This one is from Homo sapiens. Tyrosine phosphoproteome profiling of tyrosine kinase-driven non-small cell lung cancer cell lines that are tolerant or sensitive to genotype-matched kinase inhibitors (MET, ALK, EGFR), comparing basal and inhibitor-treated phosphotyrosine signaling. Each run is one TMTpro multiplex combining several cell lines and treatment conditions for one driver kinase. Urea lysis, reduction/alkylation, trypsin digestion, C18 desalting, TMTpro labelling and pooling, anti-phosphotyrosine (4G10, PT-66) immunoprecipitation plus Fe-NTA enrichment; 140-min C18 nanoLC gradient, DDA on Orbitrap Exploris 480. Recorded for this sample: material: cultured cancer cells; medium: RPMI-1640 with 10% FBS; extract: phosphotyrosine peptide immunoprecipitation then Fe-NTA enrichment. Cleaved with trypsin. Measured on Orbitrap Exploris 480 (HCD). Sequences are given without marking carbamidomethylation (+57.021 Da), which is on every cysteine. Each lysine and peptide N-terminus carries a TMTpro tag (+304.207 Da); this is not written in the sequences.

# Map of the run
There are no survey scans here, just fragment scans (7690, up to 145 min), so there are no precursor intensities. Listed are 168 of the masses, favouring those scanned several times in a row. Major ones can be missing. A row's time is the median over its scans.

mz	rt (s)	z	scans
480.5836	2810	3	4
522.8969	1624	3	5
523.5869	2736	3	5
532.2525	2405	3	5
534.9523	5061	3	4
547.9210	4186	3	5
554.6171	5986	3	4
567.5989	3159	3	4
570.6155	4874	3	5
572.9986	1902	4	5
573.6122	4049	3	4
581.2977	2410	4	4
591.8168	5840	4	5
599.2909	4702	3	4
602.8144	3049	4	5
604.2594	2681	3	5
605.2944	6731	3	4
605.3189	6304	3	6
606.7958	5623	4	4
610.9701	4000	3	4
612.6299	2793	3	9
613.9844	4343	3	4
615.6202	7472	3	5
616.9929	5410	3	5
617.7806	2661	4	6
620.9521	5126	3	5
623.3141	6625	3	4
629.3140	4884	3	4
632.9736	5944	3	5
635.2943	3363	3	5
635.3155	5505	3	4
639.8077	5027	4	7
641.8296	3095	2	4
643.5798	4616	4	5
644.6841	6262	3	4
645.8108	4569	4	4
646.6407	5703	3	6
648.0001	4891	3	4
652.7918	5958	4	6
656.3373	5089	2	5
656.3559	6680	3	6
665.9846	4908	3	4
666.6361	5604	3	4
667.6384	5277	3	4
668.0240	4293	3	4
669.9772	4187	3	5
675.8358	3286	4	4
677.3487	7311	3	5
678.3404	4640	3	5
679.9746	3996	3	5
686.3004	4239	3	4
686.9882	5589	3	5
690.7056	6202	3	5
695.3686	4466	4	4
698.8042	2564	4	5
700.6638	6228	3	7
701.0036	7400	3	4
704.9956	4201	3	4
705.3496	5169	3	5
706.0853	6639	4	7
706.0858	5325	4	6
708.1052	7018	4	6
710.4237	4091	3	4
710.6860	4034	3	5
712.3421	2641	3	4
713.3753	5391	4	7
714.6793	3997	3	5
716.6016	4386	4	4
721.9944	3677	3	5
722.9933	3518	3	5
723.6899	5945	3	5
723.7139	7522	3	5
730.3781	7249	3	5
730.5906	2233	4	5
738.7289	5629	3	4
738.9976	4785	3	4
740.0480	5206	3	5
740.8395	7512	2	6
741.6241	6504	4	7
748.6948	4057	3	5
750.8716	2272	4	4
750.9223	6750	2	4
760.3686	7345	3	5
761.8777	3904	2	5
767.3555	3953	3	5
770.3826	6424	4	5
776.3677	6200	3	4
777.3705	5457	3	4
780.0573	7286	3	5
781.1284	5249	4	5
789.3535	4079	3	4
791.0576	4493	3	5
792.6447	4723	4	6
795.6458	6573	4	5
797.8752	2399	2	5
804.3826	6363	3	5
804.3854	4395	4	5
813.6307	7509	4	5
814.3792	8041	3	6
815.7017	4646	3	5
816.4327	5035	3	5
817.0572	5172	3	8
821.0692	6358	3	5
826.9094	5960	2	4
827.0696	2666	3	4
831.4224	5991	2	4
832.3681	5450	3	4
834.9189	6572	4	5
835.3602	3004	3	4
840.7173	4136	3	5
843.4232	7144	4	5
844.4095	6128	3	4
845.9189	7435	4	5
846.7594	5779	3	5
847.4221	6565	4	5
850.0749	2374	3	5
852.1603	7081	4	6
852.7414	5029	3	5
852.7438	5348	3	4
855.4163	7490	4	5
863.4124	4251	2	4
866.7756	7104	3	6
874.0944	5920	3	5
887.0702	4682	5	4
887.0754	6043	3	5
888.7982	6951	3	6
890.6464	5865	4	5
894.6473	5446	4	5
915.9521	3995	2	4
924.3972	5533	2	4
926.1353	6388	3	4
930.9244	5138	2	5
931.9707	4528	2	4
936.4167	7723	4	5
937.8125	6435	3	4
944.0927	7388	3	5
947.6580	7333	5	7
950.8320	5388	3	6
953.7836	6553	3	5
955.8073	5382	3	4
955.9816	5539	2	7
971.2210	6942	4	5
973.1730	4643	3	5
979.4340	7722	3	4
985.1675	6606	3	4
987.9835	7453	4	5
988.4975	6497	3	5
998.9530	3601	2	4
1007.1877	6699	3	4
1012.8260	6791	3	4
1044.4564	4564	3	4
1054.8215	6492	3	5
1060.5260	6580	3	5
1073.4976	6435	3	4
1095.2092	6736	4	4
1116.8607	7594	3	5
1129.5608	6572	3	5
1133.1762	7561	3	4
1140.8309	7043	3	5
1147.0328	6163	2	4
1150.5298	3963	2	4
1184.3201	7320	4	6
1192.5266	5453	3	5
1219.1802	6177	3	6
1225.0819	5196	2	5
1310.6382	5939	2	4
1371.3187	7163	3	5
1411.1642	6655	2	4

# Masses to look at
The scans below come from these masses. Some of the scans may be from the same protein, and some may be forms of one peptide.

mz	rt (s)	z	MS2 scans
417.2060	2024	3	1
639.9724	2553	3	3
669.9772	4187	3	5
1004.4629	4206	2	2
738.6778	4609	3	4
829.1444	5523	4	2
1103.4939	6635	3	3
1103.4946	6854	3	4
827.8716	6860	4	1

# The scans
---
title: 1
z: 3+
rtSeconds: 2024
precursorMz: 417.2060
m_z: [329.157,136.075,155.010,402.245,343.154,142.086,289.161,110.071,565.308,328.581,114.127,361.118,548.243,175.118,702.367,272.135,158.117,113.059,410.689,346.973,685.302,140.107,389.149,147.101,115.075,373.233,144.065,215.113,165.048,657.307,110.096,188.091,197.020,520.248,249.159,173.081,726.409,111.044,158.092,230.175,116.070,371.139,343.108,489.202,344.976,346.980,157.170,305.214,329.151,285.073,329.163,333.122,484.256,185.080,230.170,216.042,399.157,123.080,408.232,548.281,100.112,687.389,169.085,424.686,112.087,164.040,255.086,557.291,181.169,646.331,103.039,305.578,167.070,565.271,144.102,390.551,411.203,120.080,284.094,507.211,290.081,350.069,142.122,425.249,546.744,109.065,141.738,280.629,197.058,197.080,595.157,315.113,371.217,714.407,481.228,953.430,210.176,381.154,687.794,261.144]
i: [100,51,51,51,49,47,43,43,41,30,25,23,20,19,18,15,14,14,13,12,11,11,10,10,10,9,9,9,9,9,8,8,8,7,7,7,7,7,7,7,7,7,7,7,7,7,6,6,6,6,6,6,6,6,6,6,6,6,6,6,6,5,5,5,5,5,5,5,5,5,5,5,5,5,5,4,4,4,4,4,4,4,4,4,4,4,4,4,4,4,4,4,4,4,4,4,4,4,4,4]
Top candidate: Y(ph)HYLGGR
Certainty: 99%
Source protein: NAD(P)H-hydrate epimerase (NAXE, Q8NCW5)
Peak annotations:
imm H: 110.071
imm R-NH3: 112.087
imm Y: 136.075
y1-NH3: 158.092
y1: 175.118
y2-NH3: 215.113
imm Y(ph): 216.042
y3-NH3: 272.135
y3: 289.161
intact tag: 305.214
b2^2+: 343.154
y4: 402.245
prec-H2O^3+: 411.203
b3^2+: 424.686
b4^2+: 481.228
a1: 520.248
b1: 548.243
y5-NH3: 548.281
y5: 565.308
a2: 657.307
b2: 685.302
y6: 702.367

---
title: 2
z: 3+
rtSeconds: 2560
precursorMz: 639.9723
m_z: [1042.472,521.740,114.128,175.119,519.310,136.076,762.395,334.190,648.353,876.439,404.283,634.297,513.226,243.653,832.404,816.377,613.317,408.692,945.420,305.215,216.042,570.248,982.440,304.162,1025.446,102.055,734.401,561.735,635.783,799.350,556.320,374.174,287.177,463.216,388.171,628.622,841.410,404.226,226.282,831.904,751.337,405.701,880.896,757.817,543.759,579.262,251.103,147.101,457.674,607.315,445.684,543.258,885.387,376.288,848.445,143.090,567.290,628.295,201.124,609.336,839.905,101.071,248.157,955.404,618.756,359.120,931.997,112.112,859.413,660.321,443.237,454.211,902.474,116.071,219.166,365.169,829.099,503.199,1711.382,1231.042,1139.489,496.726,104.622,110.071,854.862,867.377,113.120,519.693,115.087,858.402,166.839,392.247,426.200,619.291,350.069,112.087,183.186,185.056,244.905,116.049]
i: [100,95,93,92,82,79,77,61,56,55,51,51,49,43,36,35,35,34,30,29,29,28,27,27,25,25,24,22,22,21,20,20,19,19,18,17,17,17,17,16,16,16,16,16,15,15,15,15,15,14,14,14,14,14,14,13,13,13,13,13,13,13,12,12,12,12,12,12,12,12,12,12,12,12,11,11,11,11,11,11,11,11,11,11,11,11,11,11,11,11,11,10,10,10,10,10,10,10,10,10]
Top candidate: VDENNPEY(ph)LRER
Certainty: 99%
Source protein: Alpha-adducin (ADD1, P35611)
Peak annotations:
imm E: 102.055
imm R-NH3: 112.087
imm Y: 136.076
y1: 175.119
imm Y(ph): 216.042
y4^2+: 287.177
y2: 304.162
intact tag: 305.215
int(DEN): 359.120
a1: 376.288
b1: 404.283
y5^2+: 408.692
y3-NH3: 443.237
y7-NH3^2+: 513.226
b2: 519.310
y7^2+: 521.740
y4-NH3: 556.320
y8-NH3^2+: 570.248
prec-H3PO4^3+: 607.315
prec-NH3^3+: 634.297
y9^2+: 635.783
b3: 648.353
a4: 734.401
y11^2+: 757.817
b4: 762.395
y5-NH3: 799.350
y5: 816.377
a5: 848.445
b5-NH3: 859.413
b5: 876.439
y6: 945.420
y7-NH3: 1025.446
y7: 1042.472
y8-NH3: 1139.489

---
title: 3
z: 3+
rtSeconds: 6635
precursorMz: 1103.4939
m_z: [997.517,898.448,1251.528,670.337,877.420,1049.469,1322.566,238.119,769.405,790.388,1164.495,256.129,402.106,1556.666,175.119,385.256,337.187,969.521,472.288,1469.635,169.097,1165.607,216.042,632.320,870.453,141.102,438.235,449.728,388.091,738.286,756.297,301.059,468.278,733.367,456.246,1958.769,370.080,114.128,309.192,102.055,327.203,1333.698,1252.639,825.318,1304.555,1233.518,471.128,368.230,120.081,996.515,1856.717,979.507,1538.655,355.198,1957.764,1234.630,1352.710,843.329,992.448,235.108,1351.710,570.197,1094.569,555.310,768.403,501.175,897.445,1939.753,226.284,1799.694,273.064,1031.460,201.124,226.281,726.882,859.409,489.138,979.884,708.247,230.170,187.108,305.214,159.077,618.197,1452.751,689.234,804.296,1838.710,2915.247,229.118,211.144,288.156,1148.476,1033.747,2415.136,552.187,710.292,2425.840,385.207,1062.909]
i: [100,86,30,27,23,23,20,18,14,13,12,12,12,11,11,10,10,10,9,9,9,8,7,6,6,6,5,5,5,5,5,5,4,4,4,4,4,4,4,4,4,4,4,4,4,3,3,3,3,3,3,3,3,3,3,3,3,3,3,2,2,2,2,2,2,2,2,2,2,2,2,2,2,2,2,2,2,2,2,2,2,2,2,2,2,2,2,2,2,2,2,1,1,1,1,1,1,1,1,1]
Top candidate: YSDVEVPASVTGY(ph)SFASDGDSGTCSPLR
Certainty: 98%
Source protein: Alpha-adducin (ADD1, P35611)
Peak annotations:
imm E: 102.055
imm F: 120.081
int(PA-CO): 141.102
int(AS): 159.077
int(PA): 169.097
y1: 175.119
int(SV): 187.108
int(VT): 201.124
int(PL): 211.144
imm Y(ph): 216.042
int(VE): 229.118
int(SF): 235.108
int(PAS-H2O): 238.119
int(PAS): 256.129
int(GY(ph)-CO): 273.064
int(SVT): 288.156
int(GY(ph)): 301.059
intact tag: 305.214
int(VPAS): 355.198
y3-NH3: 368.230
int(GY(ph)S-H2O): 370.080
y3: 385.256
int(GY(ph)S): 388.091
int(TGY(ph)): 402.106
int(PASVT): 456.246
b1: 468.278
y4: 472.288
int(TGY(ph)S): 489.138
int(VTGY(ph)): 501.175
b2: 555.310
y5: 632.320
b3: 670.337
y6: 733.367
b4: 769.405
y7: 790.388
y8-H2O: 859.409
a5: 870.453
y8: 877.420
b5: 898.448
a6: 969.521
b6-H2O: 979.507
y9: 992.448
b6: 997.517
y10-H2O: 1031.460
y10: 1049.469
b7: 1094.569
y11: 1164.495
b8: 1165.607
y12-H2O: 1233.518
b9-H2O: 1234.630
y12: 1251.528
b9: 1252.639
y13-H2O: 1304.555
y13: 1322.566
b10-H2O: 1333.698
b10: 1351.710
b10 iso1: 1352.710
b11: 1452.751
y14: 1469.635
y15-H2O: 1538.655
y15: 1556.666
y16: 1799.694
y17-H2O: 1838.710
y17: 1856.717
y18-H2O: 1939.753
y18: 1957.764
y18 iso1: 1958.769

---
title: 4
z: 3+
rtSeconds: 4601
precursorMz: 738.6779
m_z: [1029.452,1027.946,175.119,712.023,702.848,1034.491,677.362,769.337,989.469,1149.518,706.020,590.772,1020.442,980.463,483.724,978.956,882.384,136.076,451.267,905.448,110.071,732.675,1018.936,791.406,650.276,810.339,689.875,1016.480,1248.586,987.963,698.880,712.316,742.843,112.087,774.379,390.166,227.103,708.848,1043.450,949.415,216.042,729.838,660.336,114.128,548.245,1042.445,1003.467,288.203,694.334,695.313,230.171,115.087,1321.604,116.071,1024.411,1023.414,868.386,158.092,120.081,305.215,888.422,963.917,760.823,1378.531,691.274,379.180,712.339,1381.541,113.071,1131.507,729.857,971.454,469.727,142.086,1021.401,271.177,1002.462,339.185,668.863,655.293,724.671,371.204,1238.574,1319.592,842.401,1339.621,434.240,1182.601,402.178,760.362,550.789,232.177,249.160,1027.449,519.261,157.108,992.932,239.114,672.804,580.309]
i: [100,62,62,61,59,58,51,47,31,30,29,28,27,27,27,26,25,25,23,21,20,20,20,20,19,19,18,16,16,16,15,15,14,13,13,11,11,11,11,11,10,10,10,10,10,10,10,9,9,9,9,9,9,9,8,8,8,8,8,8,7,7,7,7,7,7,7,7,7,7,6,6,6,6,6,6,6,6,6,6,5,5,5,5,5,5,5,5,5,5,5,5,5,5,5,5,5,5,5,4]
Top candidate: Y(ph)FDRVDENNPEYLR
Certainty: 99%
Source protein: Alpha-adducin (ADD1, P35611)
Peak annotations:
imm R-NH3: 112.087
imm F: 120.081
imm Y: 136.076
y1-H2O: 157.108
y1-NH3: 158.092
y1: 175.119
imm Y(ph): 216.042
int(PE): 227.103
y2-NH3: 271.177
y2: 288.203
intact tag: 305.215
y5^2+: 339.185
int(DRV): 371.204
int(PEY): 390.166
y3-NH3: 434.240
y3: 451.267
b4^2+: 483.724
b1: 548.245
y4: 580.309
b6^2+: 590.772
b7^2+: 655.293
y5-NH3: 660.336
y5: 677.362
y11-NH3^2+: 694.334
b2: 695.313
y11^2+: 702.848
prec-H3PO4^3+: 706.020
b8^2+: 712.316
prec-H2O^3+: 732.675
y12^2+: 760.362
b9-NH3^2+: 760.823
b9^2+: 769.337
y6-NH3: 774.379
y6: 791.406
b3: 810.339
b11^2+: 882.384
y7-NH3: 888.422
y7: 905.448
b4-NH3: 949.415
b12^2+: 963.917
y8-H2O: 1016.480
y8: 1034.491
y9-H2O: 1131.507
y9: 1149.518
y10: 1248.586

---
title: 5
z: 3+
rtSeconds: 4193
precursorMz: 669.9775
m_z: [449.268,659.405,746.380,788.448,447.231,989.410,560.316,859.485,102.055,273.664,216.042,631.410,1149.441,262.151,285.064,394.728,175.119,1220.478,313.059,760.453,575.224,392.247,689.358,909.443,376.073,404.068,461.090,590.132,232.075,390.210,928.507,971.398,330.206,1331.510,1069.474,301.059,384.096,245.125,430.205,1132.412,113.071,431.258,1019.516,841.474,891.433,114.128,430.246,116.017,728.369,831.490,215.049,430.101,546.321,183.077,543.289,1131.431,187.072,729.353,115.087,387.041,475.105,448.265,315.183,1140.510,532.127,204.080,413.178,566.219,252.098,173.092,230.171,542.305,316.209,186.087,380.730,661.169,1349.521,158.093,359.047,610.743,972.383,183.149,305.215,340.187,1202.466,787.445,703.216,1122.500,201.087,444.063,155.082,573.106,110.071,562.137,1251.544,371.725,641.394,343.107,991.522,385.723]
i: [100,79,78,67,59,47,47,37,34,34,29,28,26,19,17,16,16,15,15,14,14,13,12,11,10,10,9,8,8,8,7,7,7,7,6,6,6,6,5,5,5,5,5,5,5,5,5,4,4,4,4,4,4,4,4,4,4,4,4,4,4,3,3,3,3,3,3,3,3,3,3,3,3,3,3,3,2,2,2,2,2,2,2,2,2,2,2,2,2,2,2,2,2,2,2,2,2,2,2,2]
Top candidate: SGPLEACY(ph)GELGQSR
Certainty: 99%
Source protein: Myotubularin-related protein 10 (MTMR10, Q9NXD2)
Peak annotations:
imm E: 102.055
int(GP): 155.082
y1-NH3: 158.093
int(EA-CO): 173.092
y1: 175.119
int(EA-H2O): 183.077
int(GQ): 186.087
int(GE): 187.072
int(EA): 201.087
int(AC-CO): 204.080
imm Y(ph): 216.042
int(AC): 232.075
y2-NH3: 245.125
y2: 262.151
int(Y(ph)G): 301.059
intact tag: 305.215
int(PLE): 340.187
int(CY(ph)-CO): 376.073
y3: 390.210
b1: 392.247
int(CY(ph)): 404.068
int(Y(ph)GE): 430.101
y4-NH3: 430.205
b2-H2O: 431.258
y4: 447.231
b2: 449.268
int(CY(ph)G): 461.090
int(ACY(ph)): 475.105
int(ACY(ph)G): 532.127
y5-H2O: 542.305
y5-NH3: 543.289
b3: 546.321
y5: 560.316
y9-H2O^2+: 566.219
y9^2+: 575.224
int(CY(ph)GE): 590.132
y10^2+: 610.743
a4: 631.410
b4-H2O: 641.394
b4: 659.405
y6: 689.358
y7-H2O: 728.369
y7-NH3: 729.353
y7: 746.380
a5: 760.453
b5: 788.448
a6: 831.490
b6-H2O: 841.474
b6: 859.485
y8-H2O: 971.398
y8-NH3: 972.383
y8: 989.410
a7: 991.522
b7: 1019.516
y9-H2O: 1131.431
y9-NH3: 1132.412
y9: 1149.441
y10-H2O: 1202.466
y10: 1220.478
y11-H2O: 1331.510
y11: 1349.521

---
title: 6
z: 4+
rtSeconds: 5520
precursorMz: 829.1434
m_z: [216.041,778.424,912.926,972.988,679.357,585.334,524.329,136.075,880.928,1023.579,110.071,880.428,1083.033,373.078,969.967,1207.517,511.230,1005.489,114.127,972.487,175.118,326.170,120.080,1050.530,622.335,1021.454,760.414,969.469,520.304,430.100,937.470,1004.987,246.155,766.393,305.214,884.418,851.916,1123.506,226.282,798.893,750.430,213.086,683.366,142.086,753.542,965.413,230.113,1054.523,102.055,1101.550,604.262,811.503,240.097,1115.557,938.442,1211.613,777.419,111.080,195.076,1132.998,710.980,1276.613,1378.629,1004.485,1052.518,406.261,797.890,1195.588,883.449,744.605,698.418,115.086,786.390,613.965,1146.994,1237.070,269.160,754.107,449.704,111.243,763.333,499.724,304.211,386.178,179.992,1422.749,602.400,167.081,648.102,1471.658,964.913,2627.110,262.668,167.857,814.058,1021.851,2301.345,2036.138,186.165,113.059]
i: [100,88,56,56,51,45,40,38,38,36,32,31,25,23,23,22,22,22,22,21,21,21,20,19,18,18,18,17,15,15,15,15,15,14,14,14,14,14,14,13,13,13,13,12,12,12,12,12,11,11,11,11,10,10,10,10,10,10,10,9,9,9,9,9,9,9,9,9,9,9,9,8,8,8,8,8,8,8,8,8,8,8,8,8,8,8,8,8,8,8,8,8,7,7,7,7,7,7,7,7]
Top candidate: TTDGVY(ph)EGVAIGGDRYPGSTFM(ox)DHVLR
Certainty: 90%
Source protein: ATP-citrate synthase (ACLY, P53396)
Peak annotations:
imm E: 102.055
imm H: 110.071
imm F: 120.080
imm Y: 136.075
y1: 175.118
imm Y(ph): 216.041
y4^2+: 262.668
intact tag: 305.214
int(GGDR): 386.178
b1: 406.261
int(Y(ph)EG): 430.100
y4: 524.329
b3: 622.335
b4: 679.357
a5: 750.430
b5-H2O: 760.414
b5: 778.424
y6: 786.390
y13^2+: 797.890
b15^2+: 938.442
y18-CH4SO^2+: 972.487
y18^2+: 1004.485
y18^2+ iso1: 1004.987
y18^2+ iso2: 1005.489
b6: 1021.454
b8: 1207.517
y11-CH4SO: 1211.613

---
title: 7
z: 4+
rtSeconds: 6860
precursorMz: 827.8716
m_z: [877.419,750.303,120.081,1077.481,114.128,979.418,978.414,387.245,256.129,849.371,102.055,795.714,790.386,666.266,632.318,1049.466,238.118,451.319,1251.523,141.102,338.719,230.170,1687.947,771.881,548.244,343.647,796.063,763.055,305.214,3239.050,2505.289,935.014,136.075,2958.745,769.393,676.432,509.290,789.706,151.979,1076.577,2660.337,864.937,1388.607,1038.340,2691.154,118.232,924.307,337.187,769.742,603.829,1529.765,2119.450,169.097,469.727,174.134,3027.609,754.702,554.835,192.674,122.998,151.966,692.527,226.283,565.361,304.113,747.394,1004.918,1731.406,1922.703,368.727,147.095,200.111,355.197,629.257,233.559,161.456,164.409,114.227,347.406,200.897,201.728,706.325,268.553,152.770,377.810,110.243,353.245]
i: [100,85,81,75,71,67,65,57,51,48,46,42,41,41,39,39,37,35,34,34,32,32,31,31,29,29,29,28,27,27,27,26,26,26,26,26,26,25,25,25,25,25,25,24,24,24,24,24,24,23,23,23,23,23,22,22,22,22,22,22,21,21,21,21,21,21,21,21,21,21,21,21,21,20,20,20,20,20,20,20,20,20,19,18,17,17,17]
The same neutral mass as scan 3, at another charge, but 4 min later. A modification may sit on another residue here, which would move the fragments between the two sites. The peaks in common include that scan's y5, y7, y8, y10 and y12.
Top candidate: Y(ph)SDVEVPASVTGYSFASDGDSGTCSPLR
Certainty: 90%
Source protein: Alpha-adducin (ADD1, P35611)
Peak annotations:
imm E: 102.055
imm F: 120.081
imm Y: 136.075
int(PAS-H2O): 238.118
int(PAS): 256.129
intact tag: 305.214
int(VPAS): 355.197
b1: 548.244
y5: 632.318
b3: 750.303
y7: 790.386
b4: 849.371
y8: 877.419
b5: 978.414
b5 iso1: 979.418
y10: 1049.466
b6: 1077.481
y12: 1251.523

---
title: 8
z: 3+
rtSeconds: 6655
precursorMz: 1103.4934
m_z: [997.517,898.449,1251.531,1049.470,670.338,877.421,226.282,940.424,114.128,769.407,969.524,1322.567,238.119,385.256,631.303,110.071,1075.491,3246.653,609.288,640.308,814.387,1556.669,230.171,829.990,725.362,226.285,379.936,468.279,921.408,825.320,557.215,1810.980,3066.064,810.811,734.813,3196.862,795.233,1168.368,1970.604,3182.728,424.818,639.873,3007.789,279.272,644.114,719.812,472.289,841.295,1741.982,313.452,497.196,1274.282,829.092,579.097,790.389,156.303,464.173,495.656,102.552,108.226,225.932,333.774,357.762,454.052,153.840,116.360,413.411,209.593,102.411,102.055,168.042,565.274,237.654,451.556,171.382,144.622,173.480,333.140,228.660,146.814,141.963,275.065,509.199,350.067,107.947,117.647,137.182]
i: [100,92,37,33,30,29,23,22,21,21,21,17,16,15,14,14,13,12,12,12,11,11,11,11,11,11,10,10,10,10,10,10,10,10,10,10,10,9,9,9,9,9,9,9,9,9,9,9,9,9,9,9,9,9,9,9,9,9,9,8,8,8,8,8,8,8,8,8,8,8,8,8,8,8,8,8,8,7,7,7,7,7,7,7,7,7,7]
Same neutral mass as scan 7, in a different charge state, but 3 min earlier. A modification may sit on another residue here, which would move the fragments between the two sites. The peaks in common include scan 7's y7, y8, y10 and y12.
Top candidate: YSDVEVPASVTGY(ph)SFASDGDSGTCSPLR
Certainty: 60%
Could also be: YSDVEVPAS(ph)VTGYSFASDGDSGTCSPLR - 15%; YSDVEVPASVT(ph)GYSFASDGDSGTCSPLR - 10%
The peaks do not settle the modification site.
Source protein: Alpha-adducin (ADD1, P35611)
Peak annotations for the first candidate:
imm E: 102.055
y3: 385.256
b1: 468.279
y4: 472.289
b3: 670.338
b4: 769.407
y7: 790.389
y8: 877.421
b5: 898.449
a6: 969.524
b6: 997.517
y10: 1049.470
y12: 1251.531
y13: 1322.567
y15: 1556.669

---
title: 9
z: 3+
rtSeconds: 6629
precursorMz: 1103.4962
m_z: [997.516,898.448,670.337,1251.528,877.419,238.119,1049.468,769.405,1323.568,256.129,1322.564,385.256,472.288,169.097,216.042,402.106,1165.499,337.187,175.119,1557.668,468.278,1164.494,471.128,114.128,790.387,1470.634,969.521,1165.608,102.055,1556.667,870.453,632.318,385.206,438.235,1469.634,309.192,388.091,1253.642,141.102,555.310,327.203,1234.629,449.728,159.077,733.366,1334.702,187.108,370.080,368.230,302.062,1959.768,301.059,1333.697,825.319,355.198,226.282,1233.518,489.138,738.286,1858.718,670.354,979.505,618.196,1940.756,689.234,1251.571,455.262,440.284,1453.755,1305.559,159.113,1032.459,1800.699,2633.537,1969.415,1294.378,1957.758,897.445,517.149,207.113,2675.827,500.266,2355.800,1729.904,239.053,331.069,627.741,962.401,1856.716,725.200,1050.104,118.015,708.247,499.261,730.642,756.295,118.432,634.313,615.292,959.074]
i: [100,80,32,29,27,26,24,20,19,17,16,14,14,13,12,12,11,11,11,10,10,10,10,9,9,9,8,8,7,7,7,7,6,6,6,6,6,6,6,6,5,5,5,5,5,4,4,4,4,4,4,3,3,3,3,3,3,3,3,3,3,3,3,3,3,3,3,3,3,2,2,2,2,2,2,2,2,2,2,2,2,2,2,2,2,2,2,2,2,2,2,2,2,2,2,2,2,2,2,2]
The same precursor as scan 3 and at about the same time. Shared peaks include that scan's y10, y11, y12, y13, y14, y15, y17 and y18.
Top candidate: YSDVEVPASVTGY(ph)SFASDGDSGTCSPLR
Certainty: 95%
Source protein: Alpha-adducin (ADD1, P35611)
Peak annotations:
imm E: 102.055
int(PA-CO): 141.102
int(AS): 159.077
int(SV-CO): 159.113
int(PA): 169.097
y1: 175.119
int(SV): 187.108
imm Y(ph): 216.042
int(PAS-H2O): 238.119
int(PAS): 256.129
int(GY(ph)): 301.059
int(Y(ph)S): 331.069
int(VPAS): 355.198
y3-NH3: 368.230
int(GY(ph)S-H2O): 370.080
y3: 385.256
int(GY(ph)S): 388.091
int(TGY(ph)): 402.106
a1: 440.284
y4-NH3: 455.262
b1: 468.278
y4: 472.288
int(TGY(ph)S): 489.138
b2: 555.310
y5-NH3: 615.292
y5: 632.318
b3: 670.337
y6: 733.366
b4: 769.405
y7: 790.387
a5: 870.453
y8: 877.419
b5: 898.448
a6: 969.521
b6-H2O: 979.505
b6: 997.516
y10: 1049.468
y11: 1164.494
y11 iso1: 1165.499
b8: 1165.608
y12-H2O: 1233.518
b9-H2O: 1234.629
y12: 1251.528
y13: 1322.564
y13 iso1: 1323.568
b10-H2O: 1333.697
b10-H2O iso1: 1334.702
y14: 1469.634
y14 iso1: 1470.634
y15: 1556.667
y15 iso1: 1557.668
y17: 1856.716
y18: 1957.758

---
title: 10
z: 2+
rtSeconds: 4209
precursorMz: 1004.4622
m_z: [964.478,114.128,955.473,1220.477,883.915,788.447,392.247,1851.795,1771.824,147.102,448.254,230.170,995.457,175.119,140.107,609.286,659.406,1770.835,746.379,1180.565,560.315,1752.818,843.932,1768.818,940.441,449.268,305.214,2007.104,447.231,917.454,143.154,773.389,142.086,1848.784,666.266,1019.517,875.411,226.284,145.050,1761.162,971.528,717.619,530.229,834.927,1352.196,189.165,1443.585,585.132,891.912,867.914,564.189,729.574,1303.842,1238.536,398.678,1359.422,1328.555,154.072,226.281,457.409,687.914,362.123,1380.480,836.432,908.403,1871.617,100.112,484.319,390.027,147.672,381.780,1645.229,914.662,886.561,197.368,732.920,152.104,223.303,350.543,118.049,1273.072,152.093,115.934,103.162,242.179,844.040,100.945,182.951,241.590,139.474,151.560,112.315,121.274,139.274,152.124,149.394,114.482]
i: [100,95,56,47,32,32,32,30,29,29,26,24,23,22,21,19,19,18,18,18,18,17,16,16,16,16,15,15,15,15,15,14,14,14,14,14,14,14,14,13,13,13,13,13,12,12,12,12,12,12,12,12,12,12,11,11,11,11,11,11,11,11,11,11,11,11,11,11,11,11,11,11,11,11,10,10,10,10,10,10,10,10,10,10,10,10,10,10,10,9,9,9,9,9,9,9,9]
The same neutral mass as scan 5, in a different charge state and at about the same time. The peaks in common include scan 5's b4, b5, b7, y1, y4, y5, y7 and y10.
Top candidate: SGPLEACY(ph)GELGQSR
Certainty: 99%
Source protein: Myotubularin-related protein 10 (MTMR10, Q9NXD2)
Peak annotations:
y1: 175.119
intact tag: 305.214
b1: 392.247
y4: 447.231
b2: 449.268
y5: 560.315
b4: 659.406
y7: 746.379
b5: 788.447
prec-H3PO4^2+: 955.473
prec-H2O^2+: 995.457
b7: 1019.517
y10: 1220.477

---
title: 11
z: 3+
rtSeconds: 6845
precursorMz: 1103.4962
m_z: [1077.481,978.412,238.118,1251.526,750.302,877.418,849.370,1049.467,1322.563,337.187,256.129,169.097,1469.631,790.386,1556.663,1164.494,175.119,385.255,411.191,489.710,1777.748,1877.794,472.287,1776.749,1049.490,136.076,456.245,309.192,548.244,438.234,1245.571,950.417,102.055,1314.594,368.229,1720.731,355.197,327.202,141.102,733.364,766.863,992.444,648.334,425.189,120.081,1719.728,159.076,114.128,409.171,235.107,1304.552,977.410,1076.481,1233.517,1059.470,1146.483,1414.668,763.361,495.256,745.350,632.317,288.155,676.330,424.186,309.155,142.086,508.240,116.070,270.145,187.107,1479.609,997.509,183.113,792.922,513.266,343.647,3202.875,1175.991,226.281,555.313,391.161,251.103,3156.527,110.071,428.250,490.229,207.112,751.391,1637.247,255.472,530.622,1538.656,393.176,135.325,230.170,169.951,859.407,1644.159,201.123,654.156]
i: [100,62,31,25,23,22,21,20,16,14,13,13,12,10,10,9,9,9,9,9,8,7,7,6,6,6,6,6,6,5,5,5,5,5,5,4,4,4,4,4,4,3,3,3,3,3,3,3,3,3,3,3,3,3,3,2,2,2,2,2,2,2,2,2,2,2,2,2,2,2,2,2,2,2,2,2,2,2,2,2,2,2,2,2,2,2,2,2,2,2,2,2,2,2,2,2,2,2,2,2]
The same precursor as scan 9, but 4 min later. A modification may sit on another residue here, which would move the fragments between the two sites. The peaks in common include that scan's y7, y8, y10, y11, y12, y13, y14 and y15.
Top candidate: Y(ph)SDVEVPASVTGYSFASDGDSGTCSPLR
Certainty: 99%
Source protein: Alpha-adducin (ADD1, P35611)
Peak annotations:
imm E: 102.055
imm F: 120.081
imm Y: 136.076
int(PA-CO): 141.102
int(AS): 159.076
int(PA): 169.097
y1: 175.119
int(VT-H2O): 183.113
int(SV): 187.107
int(VT): 201.123
int(SF-CO): 207.112
int(SF): 235.107
int(PAS-H2O): 238.118
int(YS): 251.103
int(PAS): 256.129
int(SVT-H2O): 270.145
int(SVT): 288.155
int(VPAS): 355.197
y3-NH3: 368.229
y3: 385.255
int(SFAS): 393.176
int(TGYS): 409.171
int(PASVT): 456.245
y4: 472.287
int(PASVTG): 513.266
b1: 548.244
y5: 632.317
y6: 733.364
b3: 750.302
y7: 790.386
b4: 849.370
y8-H2O: 859.407
y8: 877.418
a5: 950.417
b5: 978.412
y9: 992.444
y10: 1049.467
a6: 1049.490
b6-H2O: 1059.470
b6: 1077.481
y11-H2O: 1146.483
y11: 1164.494
y12-H2O: 1233.517
b8: 1245.571
y12: 1251.526
y13-H2O: 1304.552
b9-H2O: 1314.594
y13: 1322.563
y14: 1469.631
y15-H2O: 1538.656
y15: 1556.663
y16: 1719.728
y16 iso1: 1720.731
y17: 1776.749
y17 iso1: 1777.748
y18: 1877.794

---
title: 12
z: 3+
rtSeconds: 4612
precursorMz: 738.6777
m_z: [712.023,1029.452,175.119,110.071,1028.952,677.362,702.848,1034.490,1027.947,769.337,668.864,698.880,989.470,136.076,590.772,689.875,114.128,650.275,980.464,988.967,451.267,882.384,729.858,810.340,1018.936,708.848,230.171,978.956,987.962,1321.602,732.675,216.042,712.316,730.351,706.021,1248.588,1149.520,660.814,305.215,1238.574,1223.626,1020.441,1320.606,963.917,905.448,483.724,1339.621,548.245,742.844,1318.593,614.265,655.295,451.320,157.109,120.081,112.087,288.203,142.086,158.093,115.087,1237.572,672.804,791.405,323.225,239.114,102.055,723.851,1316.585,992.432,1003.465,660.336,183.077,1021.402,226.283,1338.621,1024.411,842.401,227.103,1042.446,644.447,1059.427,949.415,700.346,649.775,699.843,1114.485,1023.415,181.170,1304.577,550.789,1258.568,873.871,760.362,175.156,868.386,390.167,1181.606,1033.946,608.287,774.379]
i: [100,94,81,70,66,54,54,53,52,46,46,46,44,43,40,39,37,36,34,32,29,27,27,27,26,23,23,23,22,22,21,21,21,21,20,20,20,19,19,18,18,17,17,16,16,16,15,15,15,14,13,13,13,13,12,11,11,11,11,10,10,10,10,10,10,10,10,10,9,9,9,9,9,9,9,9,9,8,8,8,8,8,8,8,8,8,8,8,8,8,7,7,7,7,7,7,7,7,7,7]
The same precursor as scan 4 and at about the same time. The peaks in common include scan 4's y5, y6, y7, y8, y9, y10, y11^2+ and y12^2+.
Top candidate: Y(ph)FDRVDENNPEYLR
Certainty: 99%
Source protein: Alpha-adducin (ADD1, P35611)
Peak annotations:
imm E: 102.055
imm R-NH3: 112.087
imm F: 120.081
imm Y: 136.076
y1-H2O: 157.109
y1-NH3: 158.093
y1: 175.119
imm Y(ph): 216.042
y2: 288.203
intact tag: 305.215
int(PEY): 390.167
y3: 451.267
b4^2+: 483.724
b1: 548.245
b6^2+: 590.772
b7^2+: 655.295
y5-NH3: 660.336
y5: 677.362
y11^2+: 702.848
prec-H3PO4^3+: 706.021
b8^2+: 712.316
prec-H2O^3+: 732.675
y12^2+: 760.362
b9^2+: 769.337
y6-NH3: 774.379
y6: 791.405
b3: 810.340
b11-NH3^2+: 873.871
b11^2+: 882.384
y7: 905.448
b4-NH3: 949.415
b12^2+: 963.917
y8: 1034.490
y9: 1149.520
y10: 1248.588

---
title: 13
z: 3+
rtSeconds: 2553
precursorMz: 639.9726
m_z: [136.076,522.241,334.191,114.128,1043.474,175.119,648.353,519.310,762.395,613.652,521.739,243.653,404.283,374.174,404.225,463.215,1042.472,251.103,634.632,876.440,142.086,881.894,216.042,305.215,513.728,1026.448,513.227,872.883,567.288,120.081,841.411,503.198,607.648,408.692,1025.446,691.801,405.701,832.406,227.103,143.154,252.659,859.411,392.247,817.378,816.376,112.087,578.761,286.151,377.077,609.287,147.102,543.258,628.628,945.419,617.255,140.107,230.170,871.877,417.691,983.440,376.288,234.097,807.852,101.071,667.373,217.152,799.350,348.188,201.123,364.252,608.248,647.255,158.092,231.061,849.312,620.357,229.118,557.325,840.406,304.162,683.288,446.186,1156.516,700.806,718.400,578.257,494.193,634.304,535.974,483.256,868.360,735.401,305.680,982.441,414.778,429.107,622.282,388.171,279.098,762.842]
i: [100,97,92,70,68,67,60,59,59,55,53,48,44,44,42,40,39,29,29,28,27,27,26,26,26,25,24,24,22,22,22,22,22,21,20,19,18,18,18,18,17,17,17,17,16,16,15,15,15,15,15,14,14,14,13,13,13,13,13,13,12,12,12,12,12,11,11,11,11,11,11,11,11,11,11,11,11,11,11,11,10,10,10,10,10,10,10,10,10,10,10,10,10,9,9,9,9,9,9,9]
The same precursor as scan 2 and at about the same time. Recurring here: that scan's b5, y1, y2, y5, y5^2+, y6, y7 and y7^2+.
Top candidate: VDENNPEY(ph)LRER
Certainty: 99%
Source protein: Alpha-adducin (ADD1, P35611)
Peak annotations:
imm R-NH3: 112.087
imm Y: 136.076
y1-NH3: 158.092
y1: 175.119
imm Y(ph): 216.042
y2-H2O: 286.151
y2: 304.162
intact tag: 305.215
a1: 376.288
b1: 404.283
y5^2+: 408.692
y7-NH3^2+: 513.227
y7-NH3^2+ iso1: 513.728
b2: 519.310
y7^2+: 521.739
y8^2+: 578.761
a3: 620.357
prec-NH3^3+: 634.304
b3: 648.353
b4: 762.395
y5-NH3: 799.350
y5: 816.376
b5-NH3: 859.411
int(PEY(ph)LRE): 868.360
b5: 876.440
y6: 945.419
y7-NH3: 1025.446
y7-NH3 iso1: 1026.448
y7: 1042.472
y8: 1156.516

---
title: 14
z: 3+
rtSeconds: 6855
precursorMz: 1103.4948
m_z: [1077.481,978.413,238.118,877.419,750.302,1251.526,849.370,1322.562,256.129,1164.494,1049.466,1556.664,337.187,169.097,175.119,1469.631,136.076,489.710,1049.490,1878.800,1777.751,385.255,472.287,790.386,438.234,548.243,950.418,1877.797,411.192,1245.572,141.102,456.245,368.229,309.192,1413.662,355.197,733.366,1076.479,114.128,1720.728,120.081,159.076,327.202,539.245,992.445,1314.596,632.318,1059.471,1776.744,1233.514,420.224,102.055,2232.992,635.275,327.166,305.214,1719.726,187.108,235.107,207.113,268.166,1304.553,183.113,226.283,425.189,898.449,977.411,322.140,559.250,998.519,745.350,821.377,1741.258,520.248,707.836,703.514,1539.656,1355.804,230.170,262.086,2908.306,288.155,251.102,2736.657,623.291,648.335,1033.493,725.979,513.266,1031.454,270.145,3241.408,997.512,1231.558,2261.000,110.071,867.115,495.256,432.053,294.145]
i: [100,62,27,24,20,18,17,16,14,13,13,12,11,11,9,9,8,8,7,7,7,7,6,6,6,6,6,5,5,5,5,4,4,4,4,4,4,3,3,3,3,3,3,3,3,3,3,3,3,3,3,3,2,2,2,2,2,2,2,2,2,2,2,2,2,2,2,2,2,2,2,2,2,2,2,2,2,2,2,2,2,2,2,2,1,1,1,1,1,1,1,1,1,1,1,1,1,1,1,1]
Same precursor as scan 3, but 4 min later. A modification may sit on another residue here, which would move the fragments between the two sites. Recurring here: scan 3's y8, y9, y10, y11, y12, y13, y14 and y15.
Top candidate: Y(ph)SDVEVPASVTGYSFASDGDSGTCSPLR
Certainty: 99%
Source protein: Alpha-adducin (ADD1, P35611)
Peak annotations:
imm E: 102.055
imm F: 120.081
imm Y: 136.076
int(PA-CO): 141.102
int(AS): 159.076
int(PA): 169.097
y1: 175.119
int(SV): 187.108
int(SF-CO): 207.113
int(SF): 235.107
int(PAS-H2O): 238.118
int(YS): 251.102
int(PAS): 256.129
int(TC): 262.086
int(VPA): 268.166
int(SVT-H2O): 270.145
int(SVT): 288.155
intact tag: 305.214
int(TGY): 322.140
int(VPAS): 355.197
y3-NH3: 368.229
y3: 385.255
int(PASVT): 456.245
y4: 472.287
int(PASVTG): 513.266
a1: 520.248
b1: 548.243
y5: 632.318
b2: 635.275
y6: 733.366
b3: 750.302
y7: 790.386
a4: 821.377
b4: 849.370
y8: 877.419
a5: 950.418
b5: 978.413
y9: 992.445
y10-H2O: 1031.454
y10: 1049.466
a6: 1049.490
b6-H2O: 1059.471
b6: 1077.481
y11: 1164.494
y12-H2O: 1233.514
b8: 1245.572
y12: 1251.526
y13-H2O: 1304.553
b9-H2O: 1314.596
y13: 1322.562
b10-H2O: 1413.662
y14: 1469.631
y15: 1556.664
y16: 1719.726
y16 iso1: 1720.728
y17: 1776.744
y18: 1877.797
y18 iso1: 1878.800

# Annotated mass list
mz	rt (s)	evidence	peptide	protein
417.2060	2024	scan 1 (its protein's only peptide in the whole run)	Y(ph)HYLGGR	NAXE (rests on one peptide)
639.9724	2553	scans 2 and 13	VDENNPEY(ph)LRER	ADD1
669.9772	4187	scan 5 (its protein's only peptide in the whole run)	SGPLEACY(ph)GELGQSR	MTMR10 (rests on one peptide)
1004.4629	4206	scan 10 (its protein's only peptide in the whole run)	SGPLEACY(ph)GELGQSR	MTMR10 (rests on one peptide)
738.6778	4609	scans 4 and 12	Y(ph)FDRVDENNPEYLR	ADD1
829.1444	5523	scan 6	TTDGVY(ph)EGVAIGGDRYPGSTFM(ox)DHVLR	ACLY
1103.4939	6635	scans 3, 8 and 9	YSDVEVPASVTGY(ph)SFASDGDSGTCSPLR	ADD1
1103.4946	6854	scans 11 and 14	Y(ph)SDVEVPASVTGYSFASDGDSGTCSPLR	ADD1
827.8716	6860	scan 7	Y(ph)SDVEVPASVTGYSFASDGDSGTCSPLR	ADD1

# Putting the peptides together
- Scans 2, 3, 4, 7, 8, 9, 11, 12, 13 and 14: 3 peptides of Alpha-adducin (ADD1, P35611). These scans cover residues 24-39 and 407-434 of its 737 residues.